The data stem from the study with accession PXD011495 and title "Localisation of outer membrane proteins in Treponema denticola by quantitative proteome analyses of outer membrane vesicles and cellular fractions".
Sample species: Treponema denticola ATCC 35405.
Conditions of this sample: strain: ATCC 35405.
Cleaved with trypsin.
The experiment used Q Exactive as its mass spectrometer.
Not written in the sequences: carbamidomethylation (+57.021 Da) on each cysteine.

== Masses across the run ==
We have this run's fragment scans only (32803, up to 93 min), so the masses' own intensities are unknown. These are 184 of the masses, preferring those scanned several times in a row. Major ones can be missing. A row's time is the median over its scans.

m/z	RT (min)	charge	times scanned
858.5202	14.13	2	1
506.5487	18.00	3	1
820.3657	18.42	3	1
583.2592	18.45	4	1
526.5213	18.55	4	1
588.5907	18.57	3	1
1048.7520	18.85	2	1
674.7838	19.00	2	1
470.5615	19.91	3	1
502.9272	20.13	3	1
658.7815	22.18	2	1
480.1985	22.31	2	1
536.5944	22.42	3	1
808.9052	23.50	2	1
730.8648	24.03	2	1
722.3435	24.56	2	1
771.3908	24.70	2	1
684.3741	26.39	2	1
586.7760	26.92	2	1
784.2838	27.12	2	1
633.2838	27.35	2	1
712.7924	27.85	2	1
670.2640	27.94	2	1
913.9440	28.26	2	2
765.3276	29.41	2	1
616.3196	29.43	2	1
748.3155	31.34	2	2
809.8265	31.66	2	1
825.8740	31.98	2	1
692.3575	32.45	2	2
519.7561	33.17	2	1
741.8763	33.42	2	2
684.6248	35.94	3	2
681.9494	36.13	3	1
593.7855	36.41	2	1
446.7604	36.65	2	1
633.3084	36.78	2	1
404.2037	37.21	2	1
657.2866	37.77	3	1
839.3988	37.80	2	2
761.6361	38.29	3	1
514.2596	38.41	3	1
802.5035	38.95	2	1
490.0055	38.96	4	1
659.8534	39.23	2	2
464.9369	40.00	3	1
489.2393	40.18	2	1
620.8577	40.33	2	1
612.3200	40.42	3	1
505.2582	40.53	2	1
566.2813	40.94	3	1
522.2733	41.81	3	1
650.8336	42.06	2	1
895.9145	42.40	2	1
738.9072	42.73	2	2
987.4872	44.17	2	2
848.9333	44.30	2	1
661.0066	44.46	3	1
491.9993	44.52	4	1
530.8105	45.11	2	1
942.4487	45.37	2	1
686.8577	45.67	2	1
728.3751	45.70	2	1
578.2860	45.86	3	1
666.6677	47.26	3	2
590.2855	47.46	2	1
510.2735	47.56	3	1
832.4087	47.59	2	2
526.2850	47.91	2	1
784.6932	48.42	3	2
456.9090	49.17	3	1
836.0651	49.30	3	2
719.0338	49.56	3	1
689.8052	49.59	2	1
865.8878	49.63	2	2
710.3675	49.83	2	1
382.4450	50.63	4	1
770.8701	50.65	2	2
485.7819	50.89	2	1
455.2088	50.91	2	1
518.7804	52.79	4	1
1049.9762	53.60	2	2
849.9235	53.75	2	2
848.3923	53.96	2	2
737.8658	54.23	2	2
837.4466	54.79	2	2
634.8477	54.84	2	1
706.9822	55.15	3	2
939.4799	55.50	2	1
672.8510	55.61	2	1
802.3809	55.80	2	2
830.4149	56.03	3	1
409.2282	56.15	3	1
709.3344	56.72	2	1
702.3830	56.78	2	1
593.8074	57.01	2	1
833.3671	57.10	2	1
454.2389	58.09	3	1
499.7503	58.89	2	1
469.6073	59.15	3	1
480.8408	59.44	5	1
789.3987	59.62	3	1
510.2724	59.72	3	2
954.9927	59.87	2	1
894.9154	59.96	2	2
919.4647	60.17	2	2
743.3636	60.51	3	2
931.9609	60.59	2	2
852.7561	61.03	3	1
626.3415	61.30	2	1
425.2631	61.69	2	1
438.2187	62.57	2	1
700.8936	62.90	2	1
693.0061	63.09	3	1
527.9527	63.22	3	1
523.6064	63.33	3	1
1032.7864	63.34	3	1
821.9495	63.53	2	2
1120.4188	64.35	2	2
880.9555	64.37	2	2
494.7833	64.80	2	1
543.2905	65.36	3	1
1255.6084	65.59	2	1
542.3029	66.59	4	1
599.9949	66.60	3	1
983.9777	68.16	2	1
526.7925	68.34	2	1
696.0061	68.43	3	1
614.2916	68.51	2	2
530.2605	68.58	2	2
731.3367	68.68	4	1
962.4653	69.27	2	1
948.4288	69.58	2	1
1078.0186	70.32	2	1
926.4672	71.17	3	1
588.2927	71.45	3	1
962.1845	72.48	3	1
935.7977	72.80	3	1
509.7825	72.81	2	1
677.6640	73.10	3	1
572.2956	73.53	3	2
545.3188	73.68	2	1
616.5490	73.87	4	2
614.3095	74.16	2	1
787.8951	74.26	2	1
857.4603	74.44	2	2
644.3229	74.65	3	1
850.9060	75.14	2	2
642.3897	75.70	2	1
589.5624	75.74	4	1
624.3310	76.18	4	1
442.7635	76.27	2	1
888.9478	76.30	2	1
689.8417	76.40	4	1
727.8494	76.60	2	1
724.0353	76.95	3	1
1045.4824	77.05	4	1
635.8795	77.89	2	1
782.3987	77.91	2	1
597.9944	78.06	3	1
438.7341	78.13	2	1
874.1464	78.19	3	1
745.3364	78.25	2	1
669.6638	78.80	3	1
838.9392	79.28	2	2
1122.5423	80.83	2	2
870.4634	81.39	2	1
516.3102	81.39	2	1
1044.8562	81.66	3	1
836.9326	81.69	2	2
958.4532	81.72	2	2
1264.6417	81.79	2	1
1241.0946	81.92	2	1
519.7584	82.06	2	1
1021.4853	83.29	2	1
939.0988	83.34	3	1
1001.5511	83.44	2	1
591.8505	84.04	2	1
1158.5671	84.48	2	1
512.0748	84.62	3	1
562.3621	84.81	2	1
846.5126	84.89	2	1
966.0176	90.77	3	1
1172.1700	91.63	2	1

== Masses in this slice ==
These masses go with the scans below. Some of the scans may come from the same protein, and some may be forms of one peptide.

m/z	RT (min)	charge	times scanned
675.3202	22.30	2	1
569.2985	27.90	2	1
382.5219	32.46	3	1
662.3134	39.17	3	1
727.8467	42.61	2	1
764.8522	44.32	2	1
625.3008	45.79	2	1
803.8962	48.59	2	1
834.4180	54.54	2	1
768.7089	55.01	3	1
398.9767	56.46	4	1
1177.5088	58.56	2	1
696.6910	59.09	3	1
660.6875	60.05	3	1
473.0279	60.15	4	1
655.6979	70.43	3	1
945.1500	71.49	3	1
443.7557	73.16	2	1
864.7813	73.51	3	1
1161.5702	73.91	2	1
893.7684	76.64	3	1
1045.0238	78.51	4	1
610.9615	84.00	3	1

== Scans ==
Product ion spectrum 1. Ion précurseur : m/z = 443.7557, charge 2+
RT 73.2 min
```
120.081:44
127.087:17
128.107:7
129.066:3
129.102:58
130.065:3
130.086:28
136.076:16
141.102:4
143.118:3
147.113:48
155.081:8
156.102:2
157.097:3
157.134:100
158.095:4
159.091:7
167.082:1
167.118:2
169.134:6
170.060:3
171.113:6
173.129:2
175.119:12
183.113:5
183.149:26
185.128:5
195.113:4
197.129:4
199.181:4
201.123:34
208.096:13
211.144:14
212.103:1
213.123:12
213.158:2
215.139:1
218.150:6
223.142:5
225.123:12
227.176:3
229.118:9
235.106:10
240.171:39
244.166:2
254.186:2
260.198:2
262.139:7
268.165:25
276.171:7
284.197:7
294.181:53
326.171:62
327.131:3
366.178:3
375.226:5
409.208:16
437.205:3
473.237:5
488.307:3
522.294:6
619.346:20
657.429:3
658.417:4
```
Ranked matches: {"(+26.02)-LQPLDFK": "90%"}
Assignments: 147.11 y1, 294.18 y2, 409.21 y3, 522.29 y4, 619.35 y5, 268.17 b2, 129.10 y1-H2O, 130.09 y1-NH3, 276.17 y2-H2O, 240.17 a2, 326.17 int PLD, 473.24 int PLDF, 120.08 immonium F

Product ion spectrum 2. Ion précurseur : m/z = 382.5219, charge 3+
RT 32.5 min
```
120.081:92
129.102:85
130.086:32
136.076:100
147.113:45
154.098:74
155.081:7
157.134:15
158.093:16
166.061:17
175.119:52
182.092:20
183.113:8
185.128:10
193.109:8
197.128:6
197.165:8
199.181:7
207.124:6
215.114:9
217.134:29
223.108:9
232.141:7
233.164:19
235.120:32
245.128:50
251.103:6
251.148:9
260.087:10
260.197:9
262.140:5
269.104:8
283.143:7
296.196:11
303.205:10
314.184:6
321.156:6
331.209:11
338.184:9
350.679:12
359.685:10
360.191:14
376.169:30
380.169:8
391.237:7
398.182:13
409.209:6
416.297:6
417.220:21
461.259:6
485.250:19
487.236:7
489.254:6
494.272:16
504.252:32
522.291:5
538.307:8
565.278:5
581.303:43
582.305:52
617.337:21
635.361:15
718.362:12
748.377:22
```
Ranked matches: {"YPHMLSGGQR": "99%"}
Source protein: Oligopeptide/dipeptide ABC transporter, ATP-binding protein (TDE_1076, Q73NS6)
Assignments: 175.12 y1, 417.22 y4, 504.25 y5, 617.34 y6, 748.38 y7, 398.18 b3, 158.09 y1-NH3, 380.17 b3-H2O, 136.08 immonium Y

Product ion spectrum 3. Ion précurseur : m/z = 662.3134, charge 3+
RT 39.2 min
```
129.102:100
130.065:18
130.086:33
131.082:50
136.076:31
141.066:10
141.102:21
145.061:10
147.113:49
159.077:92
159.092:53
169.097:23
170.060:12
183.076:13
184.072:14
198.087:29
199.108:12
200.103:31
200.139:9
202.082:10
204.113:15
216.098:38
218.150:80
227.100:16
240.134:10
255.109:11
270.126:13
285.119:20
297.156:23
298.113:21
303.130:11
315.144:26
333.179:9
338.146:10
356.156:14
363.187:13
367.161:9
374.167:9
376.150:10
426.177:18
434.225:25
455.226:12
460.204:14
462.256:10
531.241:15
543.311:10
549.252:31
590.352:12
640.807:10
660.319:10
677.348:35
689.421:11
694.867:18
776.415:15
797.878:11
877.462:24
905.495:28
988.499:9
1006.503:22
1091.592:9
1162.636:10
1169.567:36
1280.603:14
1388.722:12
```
Ranked matches: {"TGGSAQWQYETVKDTDAK": "99%"}
Source protein: Antigen, putative (TDE_2068, Q73KZ9)
Assignments: 147.11 y1, 218.15 y2, 333.18 y3, 434.23 y4, 549.25 y5, 677.35 y6, 776.42 y7, 877.46 y8, 1006.50 y9, 1169.57 y10, 159.08 b2, 216.10 b3, 303.13 b4, 374.17 b5, 129.10 y1-H2O, 130.09 y1-NH3, 200.14 y2-H2O, 531.24 y5-H2O, 660.32 y6-NH3, 988.50 y9-H2O, 1280.60 y11-NH3, 640.81 y11-NH3^2, 797.88 y13-NH3^2, 141.07 b2-H2O, 198.09 b3-H2O, 285.12 b4-H2O, 356.16 b5-H2O, 131.08 a2, 145.06 int GS, 184.07 int GGS-H2O, 200.10 int AQ, 202.08 int GGS, 315.14 int QW, 460.20 int KDTD, 136.08 immonium Y, 159.09 immonium W

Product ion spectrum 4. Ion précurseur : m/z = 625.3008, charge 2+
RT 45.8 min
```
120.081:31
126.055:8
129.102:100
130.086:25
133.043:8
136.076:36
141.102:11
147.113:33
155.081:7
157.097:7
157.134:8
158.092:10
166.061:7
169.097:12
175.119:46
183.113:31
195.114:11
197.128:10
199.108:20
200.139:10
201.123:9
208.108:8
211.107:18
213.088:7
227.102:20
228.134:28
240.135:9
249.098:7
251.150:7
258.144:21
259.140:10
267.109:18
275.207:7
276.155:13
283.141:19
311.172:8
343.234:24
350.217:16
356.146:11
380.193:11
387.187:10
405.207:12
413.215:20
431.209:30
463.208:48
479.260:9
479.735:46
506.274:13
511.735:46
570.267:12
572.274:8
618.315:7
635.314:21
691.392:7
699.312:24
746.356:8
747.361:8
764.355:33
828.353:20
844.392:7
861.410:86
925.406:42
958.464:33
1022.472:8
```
Ranked matches: {"LNPPEEFM(+15.99)TR": "75%"}
Source protein: Oligopeptide/dipeptide ABC transporter, ATP-binding protein (TDE_1076, Q73NS6), if the peptide is right
Assignments: 175.12 y1, 570.27 y4, 699.31 y5, 828.35 y6, 925.41 y7, 463.21 y7^2, 1022.47 y8, 511.74 y8^2, 228.13 b2, 158.09 y1-NH3, 259.14 y2-NH3, 506.27 y4-CH4SO, 635.31 y5-CH4SO, 764.36 y6-CH4SO, 861.41 y7-CH4SO, 431.21 y7-CH4SO^2, 958.46 y8-CH4SO, 479.74 y8-CH4SO^2, 211.11 b2-NH3, 405.21 b4-NH3, 200.14 a2, 356.15 int PEE, 120.08 immonium F

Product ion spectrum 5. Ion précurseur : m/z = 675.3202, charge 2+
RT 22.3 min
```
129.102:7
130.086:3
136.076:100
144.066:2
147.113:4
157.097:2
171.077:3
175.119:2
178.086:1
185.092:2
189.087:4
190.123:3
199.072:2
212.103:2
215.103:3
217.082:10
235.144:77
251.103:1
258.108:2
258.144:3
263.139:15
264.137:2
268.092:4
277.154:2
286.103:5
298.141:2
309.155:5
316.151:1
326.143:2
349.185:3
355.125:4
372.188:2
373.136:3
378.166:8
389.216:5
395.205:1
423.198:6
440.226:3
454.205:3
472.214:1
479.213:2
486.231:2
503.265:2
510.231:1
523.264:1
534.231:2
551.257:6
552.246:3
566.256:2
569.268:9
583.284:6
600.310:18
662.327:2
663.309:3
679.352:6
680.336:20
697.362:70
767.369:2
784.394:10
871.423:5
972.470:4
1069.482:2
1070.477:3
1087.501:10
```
Ranked matches: {"YVDTSSPPNNQK": "99%"}
Source protein: Antigen, putative (TDE_2068, Q73KZ9)
Assignments: 147.11 y1, 389.22 y3, 600.31 y5, 697.36 y6, 349.19 y6^2, 784.39 y7, 871.42 y8, 972.47 y9, 1087.50 y10, 263.14 b2, 378.17 b3, 479.21 b4, 129.10 y1-H2O, 130.09 y1-NH3, 258.14 y2-NH3, 372.19 y3-NH3, 486.23 y4-NH3, 583.28 y5-NH3, 680.34 y6-NH3, 767.37 y7-NH3, 1069.48 y10-H2O, 1070.48 y10-NH3, 235.14 a2, 157.10 int SP-CO, 171.08 int TS-H2O, 185.09 int SP, 189.09 int TS, 199.07 int DT-H2O, 212.10 int PN, 215.10 int VD, 217.08 int DT, 298.14 int VDT-H2O, 309.16 int PPN, 316.15 int VDT, 326.14 int PNN, 423.20 int PPNN, 454.21 int PNNQ, 551.26 int PPNNQ, 136.08 immonium Y

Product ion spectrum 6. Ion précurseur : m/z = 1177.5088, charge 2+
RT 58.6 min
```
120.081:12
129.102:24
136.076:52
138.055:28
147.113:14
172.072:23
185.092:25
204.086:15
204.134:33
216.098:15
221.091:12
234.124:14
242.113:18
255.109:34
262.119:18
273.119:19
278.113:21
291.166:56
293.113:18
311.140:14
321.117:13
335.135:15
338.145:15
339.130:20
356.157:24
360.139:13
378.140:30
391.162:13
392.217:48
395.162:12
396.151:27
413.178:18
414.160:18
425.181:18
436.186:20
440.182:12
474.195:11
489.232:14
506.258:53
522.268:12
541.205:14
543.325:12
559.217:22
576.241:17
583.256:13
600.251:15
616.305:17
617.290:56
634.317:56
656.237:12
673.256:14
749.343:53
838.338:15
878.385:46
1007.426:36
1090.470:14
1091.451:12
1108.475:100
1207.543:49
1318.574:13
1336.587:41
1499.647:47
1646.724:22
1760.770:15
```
Ranked matches: {"NGTTGYNFYEVTEEDQNTSGK": "99%"}
Source protein: Antigen, putative (TDE_2068, Q73KZ9)
Assignments: 147.11 y1, 204.13 y2, 291.17 y3, 392.22 y4, 506.26 y5, 634.32 y6, 749.34 y7, 878.39 y8, 1007.43 y9, 1108.48 y10, 1207.54 y11, 1336.59 y12, 1499.65 y13, 1646.72 y14, 1760.77 y15, 172.07 b2, 273.12 b3, 129.10 y1-H2O, 489.23 y5-NH3, 616.31 y6-H2O, 617.29 y6-NH3, 1090.47 y10-H2O, 1091.45 y10-NH3, 1318.57 y12-H2O, 255.11 b3-H2O, 356.16 b4-H2O, 413.18 b5-H2O, 414.16 b5-NH3, 576.24 b6-H2O, 838.34 b8-NH3, 216.10 int NT, 221.09 int GY, 234.12 int NF-CO, 262.12 int NF, 278.11 int YN, 293.11 int YE, 311.14 int FY, 335.14 int GYN, 360.14 int TEE, 425.18 int YNF, 436.19 int TGYN, 440.18 int FYE, 120.08 immonium F, 136.08 immonium Y

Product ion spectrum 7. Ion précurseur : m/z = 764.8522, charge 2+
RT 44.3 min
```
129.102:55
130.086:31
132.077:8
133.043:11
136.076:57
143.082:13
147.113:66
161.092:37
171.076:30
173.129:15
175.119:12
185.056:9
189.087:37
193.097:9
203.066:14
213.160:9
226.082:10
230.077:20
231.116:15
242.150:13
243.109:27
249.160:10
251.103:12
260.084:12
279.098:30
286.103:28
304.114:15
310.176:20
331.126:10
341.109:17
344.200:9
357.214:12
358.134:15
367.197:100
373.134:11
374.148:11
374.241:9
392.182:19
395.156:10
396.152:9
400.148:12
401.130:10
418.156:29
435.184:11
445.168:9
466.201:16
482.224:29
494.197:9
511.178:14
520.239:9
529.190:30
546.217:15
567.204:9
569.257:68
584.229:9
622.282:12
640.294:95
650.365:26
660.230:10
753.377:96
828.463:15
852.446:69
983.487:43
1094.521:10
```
Ranked matches: {"TSDNQMVIASDGYK": "99%"}
Source protein: Antigen, putative (TDE_2068, Q73KZ9)
Assignments: 147.11 y1, 310.18 y2, 367.20 y3, 482.22 y4, 569.26 y5, 640.29 y6, 753.38 y7, 852.45 y8, 983.49 y9, 189.09 b2, 304.11 b3, 418.16 b4, 546.22 b5, 129.10 y1-H2O, 130.09 y1-NH3, 622.28 y6-H2O, 1094.52 y10-NH3, 171.08 b2-H2O, 286.10 b3-H2O, 400.15 b4-H2O, 401.13 b4-NH3, 529.19 b5-NH3, 660.23 b6-NH3, 161.09 a2, 185.06 int SD-H2O, 203.07 int SD, 213.16 int VI, 230.08 int DN, 231.12 int MV, 243.11 int NQ, 331.13 int ASDG, 344.20 int MVI, 358.13 int DNQ, 374.15 int NQM, 445.17 int SDNQ, 136.08 immonium Y

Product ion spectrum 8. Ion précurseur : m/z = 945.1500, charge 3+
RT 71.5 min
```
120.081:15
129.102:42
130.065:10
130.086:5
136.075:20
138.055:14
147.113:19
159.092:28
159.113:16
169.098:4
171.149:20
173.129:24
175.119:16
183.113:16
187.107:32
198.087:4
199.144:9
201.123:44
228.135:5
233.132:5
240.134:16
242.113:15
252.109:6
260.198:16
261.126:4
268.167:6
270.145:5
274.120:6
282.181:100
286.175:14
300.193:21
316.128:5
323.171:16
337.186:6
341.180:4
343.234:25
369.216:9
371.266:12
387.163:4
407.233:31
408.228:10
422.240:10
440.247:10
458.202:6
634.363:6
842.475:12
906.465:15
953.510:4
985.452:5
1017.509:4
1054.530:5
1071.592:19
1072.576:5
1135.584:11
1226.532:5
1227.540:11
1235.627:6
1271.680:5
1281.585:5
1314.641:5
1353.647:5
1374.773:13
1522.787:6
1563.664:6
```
Ranked matches: {"LSVVSASWETSVNHTVTQGTNNIM(+15.99)LK selected as M+1": "85%"}
Source protein: Antigen, putative (TDE_2068, Q73KZ9)
Assignments: 147.11 y1, 260.20 y2, 407.23 y3, 634.36 y5, 906.47 y8, 1135.58 y10, 201.12 b2, 300.19 b3, 129.10 y1-H2O, 130.09 y1-NH3, 343.23 y3-CH4SO, 842.48 y8-CH4SO, 1017.51 y9-NH3, 183.11 b2-H2O, 282.18 b3-H2O, 173.13 a2, 268.17 int SVV-H2O, 286.18 int SVV, 387.16 int GTNN, 159.09 immonium W

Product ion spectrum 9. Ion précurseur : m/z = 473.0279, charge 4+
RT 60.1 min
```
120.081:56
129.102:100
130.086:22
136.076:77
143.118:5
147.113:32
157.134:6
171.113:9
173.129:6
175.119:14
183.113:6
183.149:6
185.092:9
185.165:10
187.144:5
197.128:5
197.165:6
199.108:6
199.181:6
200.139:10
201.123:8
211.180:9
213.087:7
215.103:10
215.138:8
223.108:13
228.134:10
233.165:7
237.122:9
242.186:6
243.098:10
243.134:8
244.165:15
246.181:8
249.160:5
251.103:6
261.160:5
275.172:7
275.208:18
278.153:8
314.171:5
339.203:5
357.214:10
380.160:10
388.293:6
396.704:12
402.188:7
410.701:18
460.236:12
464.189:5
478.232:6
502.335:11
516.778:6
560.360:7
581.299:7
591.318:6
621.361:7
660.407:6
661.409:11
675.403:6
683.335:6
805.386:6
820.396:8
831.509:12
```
Ranked matches: {"KIDPNDHVLELINIKK": "99%"}
Source protein: Oligopeptide/dipeptide ABC transporter, ATP-binding protein (TDE_1076, Q73NS6)
Assignments: 147.11 y1, 275.21 y2, 388.29 y3, 502.34 y4, 242.19 b2, 357.21 b3, 683.34 b6, 820.40 b7, 410.70 b7^2, 460.24 b8^2, 516.78 b9^2, 581.30 b10^2, 129.10 y1-H2O, 130.09 y1-NH3, 339.20 b3-H2O, 402.19 b7-NH3^2, 464.19 int PNDH

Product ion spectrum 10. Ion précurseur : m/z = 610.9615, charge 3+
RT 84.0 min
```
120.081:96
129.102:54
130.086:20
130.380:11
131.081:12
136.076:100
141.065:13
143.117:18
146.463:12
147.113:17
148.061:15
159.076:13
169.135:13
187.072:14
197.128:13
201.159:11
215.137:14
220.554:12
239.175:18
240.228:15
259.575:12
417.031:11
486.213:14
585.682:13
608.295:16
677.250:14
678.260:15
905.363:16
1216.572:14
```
Ranked matches: none found

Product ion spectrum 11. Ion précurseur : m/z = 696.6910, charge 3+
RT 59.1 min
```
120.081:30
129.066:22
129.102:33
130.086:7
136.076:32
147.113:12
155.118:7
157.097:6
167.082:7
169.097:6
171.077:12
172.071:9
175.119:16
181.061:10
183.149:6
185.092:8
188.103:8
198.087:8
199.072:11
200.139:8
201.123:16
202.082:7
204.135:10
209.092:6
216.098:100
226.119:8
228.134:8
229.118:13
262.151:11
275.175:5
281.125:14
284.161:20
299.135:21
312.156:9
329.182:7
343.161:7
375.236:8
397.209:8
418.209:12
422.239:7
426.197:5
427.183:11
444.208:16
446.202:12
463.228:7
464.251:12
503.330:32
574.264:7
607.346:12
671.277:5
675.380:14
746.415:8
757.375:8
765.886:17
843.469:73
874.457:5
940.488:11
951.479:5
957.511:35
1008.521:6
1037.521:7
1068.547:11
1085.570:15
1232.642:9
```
Ranked matches: {"TNIDLPSNFQNPAGDKISR selected as M+1": "99%"}
Source protein: Antigen, putative (TDE_2068, Q73KZ9)
Assignments: 175.12 y1, 262.15 y2, 375.24 y3, 503.33 y4, 675.38 y6, 746.42 y7, 843.47 y8, 422.24 y8^2, 957.51 y9, 1085.57 y10, 1232.64 y11, 765.89 y14^2, 216.10 b2, 329.18 b3, 444.21 b4, 940.49 y9-NH3, 1068.55 y10-NH3, 757.38 y14-NH3^2, 198.09 b2-H2O, 199.07 b2-NH3, 312.16 b3-NH3, 426.20 b4-H2O, 427.18 b4-NH3, 188.10 a2, 129.07 int AG, 157.10 int PS-CO, 167.08 int PS-H2O, 169.10 int PA, 185.09 int PS, 200.14 int NI-CO, 201.12 int IS, 202.08 int SN, 226.12 int PAG, 228.13 int NI, 229.12 int ID, 281.13 int PSN-H2O, 299.14 int PSN, 343.16 int NID, 446.20 int PSNF, 574.26 int PSNFQ, 120.08 immonium F

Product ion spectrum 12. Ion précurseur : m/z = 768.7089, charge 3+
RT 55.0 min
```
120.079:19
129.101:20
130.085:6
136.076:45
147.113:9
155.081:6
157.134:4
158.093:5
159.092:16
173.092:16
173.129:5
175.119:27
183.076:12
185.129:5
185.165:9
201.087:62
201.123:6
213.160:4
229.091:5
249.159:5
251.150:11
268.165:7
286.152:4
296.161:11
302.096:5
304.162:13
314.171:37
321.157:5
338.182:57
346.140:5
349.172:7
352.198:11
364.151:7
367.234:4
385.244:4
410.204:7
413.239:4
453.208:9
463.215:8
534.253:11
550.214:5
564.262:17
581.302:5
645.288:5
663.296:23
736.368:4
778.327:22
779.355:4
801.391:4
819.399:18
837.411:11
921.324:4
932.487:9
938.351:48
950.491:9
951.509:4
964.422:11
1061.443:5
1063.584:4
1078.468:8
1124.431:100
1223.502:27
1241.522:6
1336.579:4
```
Ranked matches: {"LHTPTEGTILYNGEDVTNSDK": "90%"}
Source protein: Oligopeptide/dipeptide ABC transporter, ATP-binding protein (TDE_1076, Q73NS6)
Assignments: 147.11 y1, 349.17 y3, 463.22 y4, 564.26 y5, 964.42 y9, 1078.47 y10, 1241.52 y11, 251.15 b2, 352.20 b3, 736.37 b7, 837.41 b8, 950.49 b9, 1063.58 b10, 129.10 y1-H2O, 130.09 y1-NH3, 1061.44 y10-NH3, 819.40 b8-H2O, 410.20 b8-H2O^2, 932.49 b9-H2O, 302.10 int GED, 385.24 int GTIL, 136.08 immonium Y
Likely interfering peptide: EALVWCDETEER/2 at m/z 768.84, with 175.12 y1, 201.09 b2, 304.16 y2, 314.17 b3, 413.24 b4, 534.25 y4, 663.30 y5, 938.35 y7, 1124.43 y8, 1223.50 y9, 1336.58 y10

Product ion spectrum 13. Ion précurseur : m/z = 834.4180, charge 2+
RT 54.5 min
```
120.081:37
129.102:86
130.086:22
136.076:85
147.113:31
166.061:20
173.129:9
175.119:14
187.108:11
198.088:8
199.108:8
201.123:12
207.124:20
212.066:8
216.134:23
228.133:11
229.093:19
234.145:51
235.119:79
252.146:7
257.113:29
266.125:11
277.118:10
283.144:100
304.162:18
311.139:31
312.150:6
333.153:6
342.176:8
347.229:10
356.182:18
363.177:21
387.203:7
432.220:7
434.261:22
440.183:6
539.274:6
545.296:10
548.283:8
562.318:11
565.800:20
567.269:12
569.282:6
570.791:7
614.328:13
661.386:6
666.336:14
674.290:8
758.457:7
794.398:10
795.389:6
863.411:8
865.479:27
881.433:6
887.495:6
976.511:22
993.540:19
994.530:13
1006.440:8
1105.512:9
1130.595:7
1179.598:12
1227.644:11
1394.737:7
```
Ranked matches: {"YFEPHQGFVQSLSK selected as M+1": "99%"}
Source protein: Oligopeptide/dipeptide ABC transporter, ATP-binding protein (TDE_1076, Q73NS6)
Assignments: 147.11 y1, 234.15 y2, 347.23 y3, 434.26 y4, 562.32 y5, 661.39 y6, 865.48 y8, 993.54 y9, 1130.60 y10, 565.80 y10^2, 1227.64 y11, 614.33 y11^2, 311.14 b2, 440.18 b3, 674.29 b5, 1006.44 b8, 1105.51 b9, 129.10 y1-H2O, 130.09 y1-NH3, 216.13 y2-H2O, 545.30 y5-NH3, 976.51 y9-NH3, 283.14 a2, 173.13 int SL-CO, 201.12 int SL, 207.12 int PH-CO, 228.13 int VQ, 235.12 int PH, 266.13 int HQ, 277.12 int FE, 333.15 int QGF, 363.18 int PHQ, 567.27 int PHQGF, 666.34 int PHQGFV, 120.08 immonium F, 136.08 immonium Y

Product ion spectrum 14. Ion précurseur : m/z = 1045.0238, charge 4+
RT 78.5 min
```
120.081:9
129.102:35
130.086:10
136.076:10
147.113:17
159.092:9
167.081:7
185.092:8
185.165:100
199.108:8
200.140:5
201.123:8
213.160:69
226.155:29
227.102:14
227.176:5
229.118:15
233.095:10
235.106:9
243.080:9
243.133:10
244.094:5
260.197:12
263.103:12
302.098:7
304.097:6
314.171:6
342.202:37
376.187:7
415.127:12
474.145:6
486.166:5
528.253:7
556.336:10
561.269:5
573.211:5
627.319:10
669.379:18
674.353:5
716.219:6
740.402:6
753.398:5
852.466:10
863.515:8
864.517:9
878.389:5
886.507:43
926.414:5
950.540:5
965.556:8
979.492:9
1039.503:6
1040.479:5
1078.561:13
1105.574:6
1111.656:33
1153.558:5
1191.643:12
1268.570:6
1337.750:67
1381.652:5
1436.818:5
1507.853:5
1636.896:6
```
Ranked matches: {"IVEMGDADDVIDNPMHPYTQALIEAVPEPKPGMLEVIK selected as M+2": "65%", "IVEMGDADDVIDN(+0.98)PMHPYTQALIEAVPEPKPGMLEVIK selected as M+1": "20%"}
Either deamidation, or the instrument picked a heavier isotope.
Source protein: Oligopeptide/dipeptide ABC transporter, ATP-binding protein (TDE_1076, Q73NS6)
Assignments (best match): 147.11 y1, 260.20 y2, 886.51 y8, 1111.66 y10, 556.34 y10^2, 1337.75 y12, 669.38 y12^2, 1436.82 y13, 1507.85 y14, 1636.90 y15, 213.16 b2, 342.20 b3, 129.10 y1-H2O, 130.09 y1-NH3, 185.17 a2, 199.11 int PE-CO, 201.12 int VE-CO, 226.16 int PK, 227.10 int PE, 227.18 int LI, 229.12 int VE, 243.13 int IE, 244.09 int GDA, 302.10 int DAD, 304.10 int MGD, 314.17 int IEA, 561.27 int PYTQA, 627.32 int PGMLEV, 674.35 int PYTQAL, 136.08 immonium Y

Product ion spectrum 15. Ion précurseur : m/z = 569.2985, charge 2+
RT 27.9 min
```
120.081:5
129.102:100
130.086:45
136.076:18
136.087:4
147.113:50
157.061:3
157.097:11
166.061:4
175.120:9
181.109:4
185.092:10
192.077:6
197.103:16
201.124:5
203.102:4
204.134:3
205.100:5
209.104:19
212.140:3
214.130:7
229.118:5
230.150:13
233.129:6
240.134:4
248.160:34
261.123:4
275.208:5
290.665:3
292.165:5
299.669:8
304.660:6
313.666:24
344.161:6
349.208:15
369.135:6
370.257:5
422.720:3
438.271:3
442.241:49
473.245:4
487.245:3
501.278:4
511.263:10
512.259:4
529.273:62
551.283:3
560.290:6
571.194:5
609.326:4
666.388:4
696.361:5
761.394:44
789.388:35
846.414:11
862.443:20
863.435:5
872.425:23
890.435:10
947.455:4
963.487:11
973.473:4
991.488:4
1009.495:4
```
Ranked matches: {"GRLDSPYTTK": "99%"}
Source protein: Antigen, putative (TDE_2068, Q73KZ9)
Assignments: 147.11 y1, 248.16 y2, 349.21 y3, 609.33 y5, 696.36 y6, 214.13 b2, 442.24 b4, 529.27 b5, 313.67 b6^2, 789.39 b7, 890.44 b8, 991.49 b9, 129.10 y1-H2O, 130.09 y1-NH3, 230.15 y2-H2O, 197.10 b2-NH3, 511.26 b5-H2O, 304.66 b6-H2O^2, 872.43 b8-H2O, 973.47 b9-H2O, 487.25 b9-H2O^2, 501.28 a5, 761.39 a7, 862.44 a8, 963.49 a9, 560.29 prec-H2O^2, 157.10 int SP-CO, 185.09 int SP, 201.12 int LD-CO, 203.10 int TT, 229.12 int LD, 233.13 int PY-CO, 261.12 int PY, 136.08 immonium Y

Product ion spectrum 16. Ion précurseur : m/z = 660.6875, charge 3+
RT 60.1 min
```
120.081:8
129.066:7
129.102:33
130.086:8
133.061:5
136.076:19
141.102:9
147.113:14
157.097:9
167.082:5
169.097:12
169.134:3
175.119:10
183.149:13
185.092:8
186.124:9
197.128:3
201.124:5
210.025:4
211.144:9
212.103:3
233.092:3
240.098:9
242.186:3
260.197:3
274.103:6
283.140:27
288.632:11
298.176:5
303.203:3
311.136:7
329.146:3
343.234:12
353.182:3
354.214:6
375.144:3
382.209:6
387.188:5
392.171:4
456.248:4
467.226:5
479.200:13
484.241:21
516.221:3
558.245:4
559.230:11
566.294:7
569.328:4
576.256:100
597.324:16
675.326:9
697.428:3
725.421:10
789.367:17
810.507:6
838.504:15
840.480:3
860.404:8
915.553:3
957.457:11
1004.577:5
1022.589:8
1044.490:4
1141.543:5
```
Ranked matches: {"KLPISGEIPSPANVPSGCR selected as M+1": "99%"}
Source protein: Oligopeptide/dipeptide ABC transporter, ATP-binding protein (TDE_1076, Q73NS6)
Assignments: 175.12 y1, 392.17 y3, 479.20 y4, 576.26 y5, 288.63 y5^2, 675.33 y6, 789.37 y7, 860.40 y8, 957.46 y9, 1044.49 y10, 1141.54 y11, 242.19 b2, 725.42 b7, 838.50 b8, 1022.59 b10, 375.14 y3-NH3, 558.25 y5-H2O, 559.23 y5-NH3, 1004.58 b10-H2O, 697.43 a7, 810.51 a8, 141.10 int PA-CO, 157.10 int PS-CO, 167.08 int PS-H2O, 169.10 int PA, 169.13 int VP-CO, 183.15 int LP-CO, 185.09 int PS, 197.13 int VP, 201.12 int IS, 211.14 int LP, 274.10 int SGE, 283.14 int PAN, 298.18 int PIS, 353.18 int PSPA, 382.21 int PANV, 387.19 int ISGE, 467.23 int PSPAN, 484.24 int PISGE, 566.29 int PSPANV, 597.32 int PISGEI

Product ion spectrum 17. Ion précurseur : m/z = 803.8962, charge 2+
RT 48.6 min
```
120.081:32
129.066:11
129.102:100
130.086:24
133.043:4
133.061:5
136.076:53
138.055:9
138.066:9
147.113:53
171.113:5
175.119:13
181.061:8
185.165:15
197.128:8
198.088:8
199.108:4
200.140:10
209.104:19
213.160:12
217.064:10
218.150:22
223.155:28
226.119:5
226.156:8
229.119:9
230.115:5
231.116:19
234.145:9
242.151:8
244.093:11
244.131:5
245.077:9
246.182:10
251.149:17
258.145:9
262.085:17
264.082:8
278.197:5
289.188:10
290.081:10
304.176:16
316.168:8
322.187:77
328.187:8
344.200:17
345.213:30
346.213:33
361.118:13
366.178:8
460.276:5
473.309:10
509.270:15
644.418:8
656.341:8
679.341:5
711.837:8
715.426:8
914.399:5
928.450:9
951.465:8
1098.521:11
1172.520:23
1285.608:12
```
Ranked matches: {"IAHIDEASNFYGAAK": "99%"}
Source protein: Antigen, putative (TDE_2068, Q73KZ9)
Assignments: 147.11 y1, 218.15 y2, 289.19 y3, 509.27 y5, 656.34 y6, 928.45 y9, 1172.52 y11, 1285.61 y12, 711.84 y13^2, 322.19 b3, 679.34 b6, 1098.52 b10, 129.10 y1-H2O, 130.09 y1-NH3, 200.14 y2-H2O, 304.18 b3-H2O, 129.07 int GA, 209.10 int AH, 223.16 int HI-CO, 229.12 int ID, 245.08 int DE, 251.15 int HI, 366.18 int HID, 120.08 immonium F, 136.08 immonium Y

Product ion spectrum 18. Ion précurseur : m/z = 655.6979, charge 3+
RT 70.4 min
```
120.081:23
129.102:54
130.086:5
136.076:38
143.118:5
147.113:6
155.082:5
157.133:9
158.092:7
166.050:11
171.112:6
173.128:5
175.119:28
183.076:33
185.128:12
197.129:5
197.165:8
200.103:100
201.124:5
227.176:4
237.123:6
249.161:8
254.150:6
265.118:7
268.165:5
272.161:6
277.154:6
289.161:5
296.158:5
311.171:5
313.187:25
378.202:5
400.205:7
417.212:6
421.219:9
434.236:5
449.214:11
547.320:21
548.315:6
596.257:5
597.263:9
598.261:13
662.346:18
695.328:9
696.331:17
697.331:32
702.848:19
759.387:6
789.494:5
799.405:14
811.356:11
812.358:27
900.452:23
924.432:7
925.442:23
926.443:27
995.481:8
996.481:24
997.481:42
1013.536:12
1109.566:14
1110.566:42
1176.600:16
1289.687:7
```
Ranked matches: {"KLGLTYLYITHDLSTAR": "99%"}
Source protein: Oligopeptide/dipeptide ABC transporter, ATP-binding protein (TDE_1076, Q73NS6)
Assignments: 175.12 y1, 434.24 y4, 547.32 y5, 662.35 y6, 799.41 y7, 400.21 y7^2, 900.45 y8, 1013.54 y9, 1176.60 y10, 1289.69 y11, 789.49 b7, 158.09 y1-NH3, 417.21 y4-NH3, 254.15 int GLT-H2O, 272.16 int GLT, 378.20 int LTY, 136.08 immonium Y

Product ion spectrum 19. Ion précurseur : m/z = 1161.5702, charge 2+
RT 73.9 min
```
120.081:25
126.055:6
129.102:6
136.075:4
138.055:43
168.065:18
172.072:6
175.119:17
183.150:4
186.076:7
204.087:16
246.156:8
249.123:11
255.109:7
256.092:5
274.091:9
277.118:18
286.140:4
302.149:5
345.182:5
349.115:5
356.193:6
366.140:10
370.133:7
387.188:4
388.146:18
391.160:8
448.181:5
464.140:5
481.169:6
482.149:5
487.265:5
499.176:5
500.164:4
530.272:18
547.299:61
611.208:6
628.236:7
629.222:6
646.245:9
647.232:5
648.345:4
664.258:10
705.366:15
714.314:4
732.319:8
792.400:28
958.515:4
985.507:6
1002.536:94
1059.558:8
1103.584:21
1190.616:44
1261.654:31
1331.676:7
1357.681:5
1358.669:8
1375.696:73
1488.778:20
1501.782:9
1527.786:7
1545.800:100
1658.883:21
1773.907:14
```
Ranked matches: {"FENGTDIGINASTPISGTPGFAR": "99%"}
Source protein: Antigen, putative (TDE_2068, Q73KZ9)
Assignments: 175.12 y1, 246.16 y2, 547.30 y5, 648.35 y6, 705.37 y7, 792.40 y8, 1002.54 y10, 1103.58 y11, 1190.62 y12, 1261.65 y13, 1375.70 y14, 1488.78 y15, 1545.80 y16, 1658.88 y17, 1773.91 y18, 277.12 b2, 391.16 b3, 448.18 b4, 664.26 b6, 530.27 y5-NH3, 985.51 y10-NH3, 1357.68 y14-H2O, 1358.67 y14-NH3, 1527.79 y16-H2O, 646.25 b6-H2O, 647.23 b6-NH3, 249.12 a2, 172.07 int NG, 286.14 int DIG, 302.15 int PGF, 356.19 int GINA, 387.19 int GTDI, 388.15 int NGTD, 120.08 immonium F

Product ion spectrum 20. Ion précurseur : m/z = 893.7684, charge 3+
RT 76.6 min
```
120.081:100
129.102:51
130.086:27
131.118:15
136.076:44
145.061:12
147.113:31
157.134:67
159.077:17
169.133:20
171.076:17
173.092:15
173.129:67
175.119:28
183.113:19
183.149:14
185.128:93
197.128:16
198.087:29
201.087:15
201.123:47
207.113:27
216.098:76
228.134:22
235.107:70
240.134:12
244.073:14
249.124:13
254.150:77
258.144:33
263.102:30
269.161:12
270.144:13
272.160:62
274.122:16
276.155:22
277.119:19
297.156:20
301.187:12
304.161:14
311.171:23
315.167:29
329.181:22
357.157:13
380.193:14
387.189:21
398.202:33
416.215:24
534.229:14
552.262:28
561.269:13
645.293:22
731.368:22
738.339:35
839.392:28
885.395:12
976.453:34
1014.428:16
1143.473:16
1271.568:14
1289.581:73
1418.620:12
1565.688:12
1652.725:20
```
Ranked matches: {"IASLNTVSGALSFEPTDHTWFEEK": "99%"}
Source protein: Antigen, putative (TDE_2068, Q73KZ9)
Assignments: 147.11 y1, 276.16 y2, 552.26 y4, 738.34 y5, 839.39 y6, 976.45 y7, 1289.58 y10, 645.29 y10^2, 1418.62 y11, 1565.69 y12, 1652.73 y13, 185.13 b2, 272.16 b3, 129.10 y1-H2O, 130.09 y1-NH3, 258.14 y2-H2O, 387.19 y3-H2O, 1271.57 y10-H2O, 254.15 b3-H2O, 157.13 a2, 145.06 int SG, 159.08 int AS, 173.13 int SL-CO, 183.11 int SL-H2O, 198.09 int NT-H2O, 201.12 int SL, 207.11 int SF-CO, 216.10 int NT, 228.13 int LN, 235.11 int SF, 249.12 int FE-CO, 277.12 int FE, 297.16 int SLN-H2O, 311.17 int LNT-H2O, 315.17 int SLN, 329.18 int LNT, 416.22 int SLNT, 120.08 immonium F

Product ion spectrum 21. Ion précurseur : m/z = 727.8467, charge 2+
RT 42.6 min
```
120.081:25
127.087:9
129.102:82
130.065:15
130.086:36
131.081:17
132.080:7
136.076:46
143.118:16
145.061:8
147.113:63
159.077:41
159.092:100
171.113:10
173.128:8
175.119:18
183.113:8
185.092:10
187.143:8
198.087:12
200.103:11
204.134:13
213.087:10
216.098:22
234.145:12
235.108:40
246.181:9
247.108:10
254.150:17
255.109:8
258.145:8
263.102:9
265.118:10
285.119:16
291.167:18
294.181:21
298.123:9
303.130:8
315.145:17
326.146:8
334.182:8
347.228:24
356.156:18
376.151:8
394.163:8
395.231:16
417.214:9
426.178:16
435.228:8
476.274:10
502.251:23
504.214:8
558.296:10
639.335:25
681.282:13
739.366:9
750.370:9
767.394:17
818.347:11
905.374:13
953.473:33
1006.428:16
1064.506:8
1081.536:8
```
Relative to scan 3, the neutral mass is about 530.24 Da lighter. Shared peaks include scan 3's b2, b3, b4 and y1. Moved by the same mass: scan 3's y7 to 246.18 (y2 here), y8 to 347.23 (y3 here), y9 to 476.27 (y4 here), y10 to 639.34 (y5 here).
Ranked matches: {"TGGSAQWQYETVK": "99%"}
Source protein: Antigen, putative (TDE_2068, Q73KZ9)
Assignments: 147.11 y1, 246.18 y2, 347.23 y3, 476.27 y4, 639.34 y5, 767.39 y6, 953.47 y7, 1081.54 y8, 159.08 b2, 216.10 b3, 303.13 b4, 129.10 y1-H2O, 130.09 y1-NH3, 750.37 y6-NH3, 1064.51 y8-NH3, 198.09 b3-H2O, 285.12 b4-H2O, 356.16 b5-H2O, 131.08 a2, 145.06 int GS, 200.10 int AQ, 315.15 int QW, 376.15 int YET-H2O, 394.16 int YET, 136.08 immonium Y, 159.09 immonium W

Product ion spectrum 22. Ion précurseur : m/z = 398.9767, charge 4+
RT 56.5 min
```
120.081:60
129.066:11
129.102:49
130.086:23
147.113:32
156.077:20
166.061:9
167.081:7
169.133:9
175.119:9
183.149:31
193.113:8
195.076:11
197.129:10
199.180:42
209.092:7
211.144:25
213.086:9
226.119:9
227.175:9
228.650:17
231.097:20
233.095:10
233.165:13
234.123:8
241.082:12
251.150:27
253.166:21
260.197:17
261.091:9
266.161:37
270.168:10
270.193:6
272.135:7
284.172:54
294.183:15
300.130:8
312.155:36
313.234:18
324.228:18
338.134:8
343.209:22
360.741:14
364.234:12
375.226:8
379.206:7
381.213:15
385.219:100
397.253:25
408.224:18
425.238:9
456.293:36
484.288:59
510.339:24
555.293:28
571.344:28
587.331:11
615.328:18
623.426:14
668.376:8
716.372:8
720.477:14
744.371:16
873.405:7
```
Ranked matches: {"IRDVMEEPLLIHK": "99%"}
Source protein: Oligopeptide/dipeptide ABC transporter, ATP-binding protein (TDE_1076, Q73NS6)
Assignments: 147.11 y1, 284.17 y2, 397.25 y3, 510.34 y4, 623.43 y5, 720.48 y6, 360.74 y6^2, 270.19 b2, 385.22 b3, 193.11 b3^2, 484.29 b4, 615.33 b5, 744.37 b6, 873.41 b7, 129.10 y1-H2O, 130.09 y1-NH3, 266.16 y2-H2O, 253.17 b2-NH3, 456.29 a4, 587.33 a5, 716.37 a6, 324.23 int PLL, 364.23 int LIH

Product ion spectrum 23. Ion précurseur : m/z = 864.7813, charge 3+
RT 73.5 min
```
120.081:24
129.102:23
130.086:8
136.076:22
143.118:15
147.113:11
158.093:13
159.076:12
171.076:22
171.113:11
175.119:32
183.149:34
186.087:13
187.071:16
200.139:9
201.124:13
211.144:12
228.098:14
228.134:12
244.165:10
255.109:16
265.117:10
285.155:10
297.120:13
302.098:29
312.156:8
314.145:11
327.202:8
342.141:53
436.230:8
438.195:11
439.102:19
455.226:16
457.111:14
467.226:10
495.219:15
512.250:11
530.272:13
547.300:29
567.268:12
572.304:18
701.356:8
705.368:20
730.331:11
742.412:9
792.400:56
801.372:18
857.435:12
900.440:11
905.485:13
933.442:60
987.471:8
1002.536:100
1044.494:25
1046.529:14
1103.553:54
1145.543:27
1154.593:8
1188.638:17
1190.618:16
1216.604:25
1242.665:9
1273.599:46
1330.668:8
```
Ranked matches: {"LRFENGTDIGINASTPISGTPGFAR selected as M+1": "90%"}
Source protein: Antigen, putative (TDE_2068, Q73KZ9)
Assignments: 175.12 y1, 547.30 y5, 705.37 y7, 792.40 y8, 905.49 y9, 1002.54 y10, 1190.62 y12, 933.44 b8, 467.23 b8^2, 1046.53 b9, 1103.55 b10, 1330.67 b12, 701.36 b13^2, 158.09 y1-NH3, 530.27 y5-NH3, 285.16 int GIN, 120.08 immonium F

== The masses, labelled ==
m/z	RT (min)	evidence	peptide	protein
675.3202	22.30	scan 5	YVDTSSPPNNQK	Antigen, putative (Q73KZ9)
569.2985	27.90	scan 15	GRLDSPYTTK	Antigen, putative (Q73KZ9)
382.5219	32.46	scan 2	YPHMLSGGQR	Oligopeptide/dipeptide ABC transporter, ATP-binding protein (Q73NS6)
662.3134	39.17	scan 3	TGGSAQWQYETVKDTDAK	Antigen, putative (Q73KZ9)
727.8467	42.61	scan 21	TGGSAQWQYETVK	Antigen, putative (Q73KZ9)
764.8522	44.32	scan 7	TSDNQMVIASDGYK	Antigen, putative (Q73KZ9)
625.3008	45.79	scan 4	LNPPEEFM(+15.99)TR (uncertain)	Oligopeptide/dipeptide ABC transporter, ATP-binding protein (Q73NS6), if the peptide is right
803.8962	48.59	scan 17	IAHIDEASNFYGAAK	Antigen, putative (Q73KZ9)
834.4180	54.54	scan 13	YFEPHQGFVQSLSK selected as M+1	Oligopeptide/dipeptide ABC transporter, ATP-binding protein (Q73NS6)
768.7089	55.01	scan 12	LHTPTEGTILYNGEDVTNSDK	Oligopeptide/dipeptide ABC transporter, ATP-binding protein (Q73NS6)
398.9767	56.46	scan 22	IRDVMEEPLLIHK	Oligopeptide/dipeptide ABC transporter, ATP-binding protein (Q73NS6)
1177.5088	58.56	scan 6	NGTTGYNFYEVTEEDQNTSGK	Antigen, putative (Q73KZ9)
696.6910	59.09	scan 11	TNIDLPSNFQNPAGDKISR selected as M+1	Antigen, putative (Q73KZ9)
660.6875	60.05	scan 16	KLPISGEIPSPANVPSGCR selected as M+1	Oligopeptide/dipeptide ABC transporter, ATP-binding protein (Q73NS6)
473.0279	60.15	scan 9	KIDPNDHVLELINIKK	Oligopeptide/dipeptide ABC transporter, ATP-binding protein (Q73NS6)
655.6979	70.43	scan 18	KLGLTYLYITHDLSTAR	Oligopeptide/dipeptide ABC transporter, ATP-binding protein (Q73NS6)
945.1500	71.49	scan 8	LSVVSASWETSVNHTVTQGTNNIM(+15.99)LK selected as M+1	Antigen, putative (Q73KZ9)
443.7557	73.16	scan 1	(+26.02)-LQPLDFK	-
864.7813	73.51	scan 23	LRFENGTDIGINASTPISGTPGFAR selected as M+1	Antigen, putative (Q73KZ9)
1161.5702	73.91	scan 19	FENGTDIGINASTPISGTPGFAR	Antigen, putative (Q73KZ9)
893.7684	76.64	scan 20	IASLNTVSGALSFEPTDHTWFEEK	Antigen, putative (Q73KZ9)
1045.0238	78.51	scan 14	IVEMGDADDVIDNPMHPYTQALIEAVPEPKPGMLEVIK selected as M+2 (uncertain)	Oligopeptide/dipeptide ABC transporter, ATP-binding protein (Q73NS6)
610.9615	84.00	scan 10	no label	-

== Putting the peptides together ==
- Scans 2, 9, 12, 13, 14, 16, 18 and 22: 8 peptides of Oligopeptide/dipeptide ABC transporter, ATP-binding protein (TDE_1076, Q73NS6). These scans cover residues 7-36, 78-98, 125-137, 168-177, 220-236 and 250-306 of its 346 residues. Scan 4 may belong here too.
- Scans 3, 5, 6, 7, 8, 11, 15, 17, 19, 20, 21 and 23: 12 peptides of Antigen, putative (TDE_2068, Q73KZ9). These scans cover residues 94-119, 145-169, 246-264, 381-395, 429-452, 475-495, 652-663, 705-714, 760-773 and 794-811 of its 826 residues.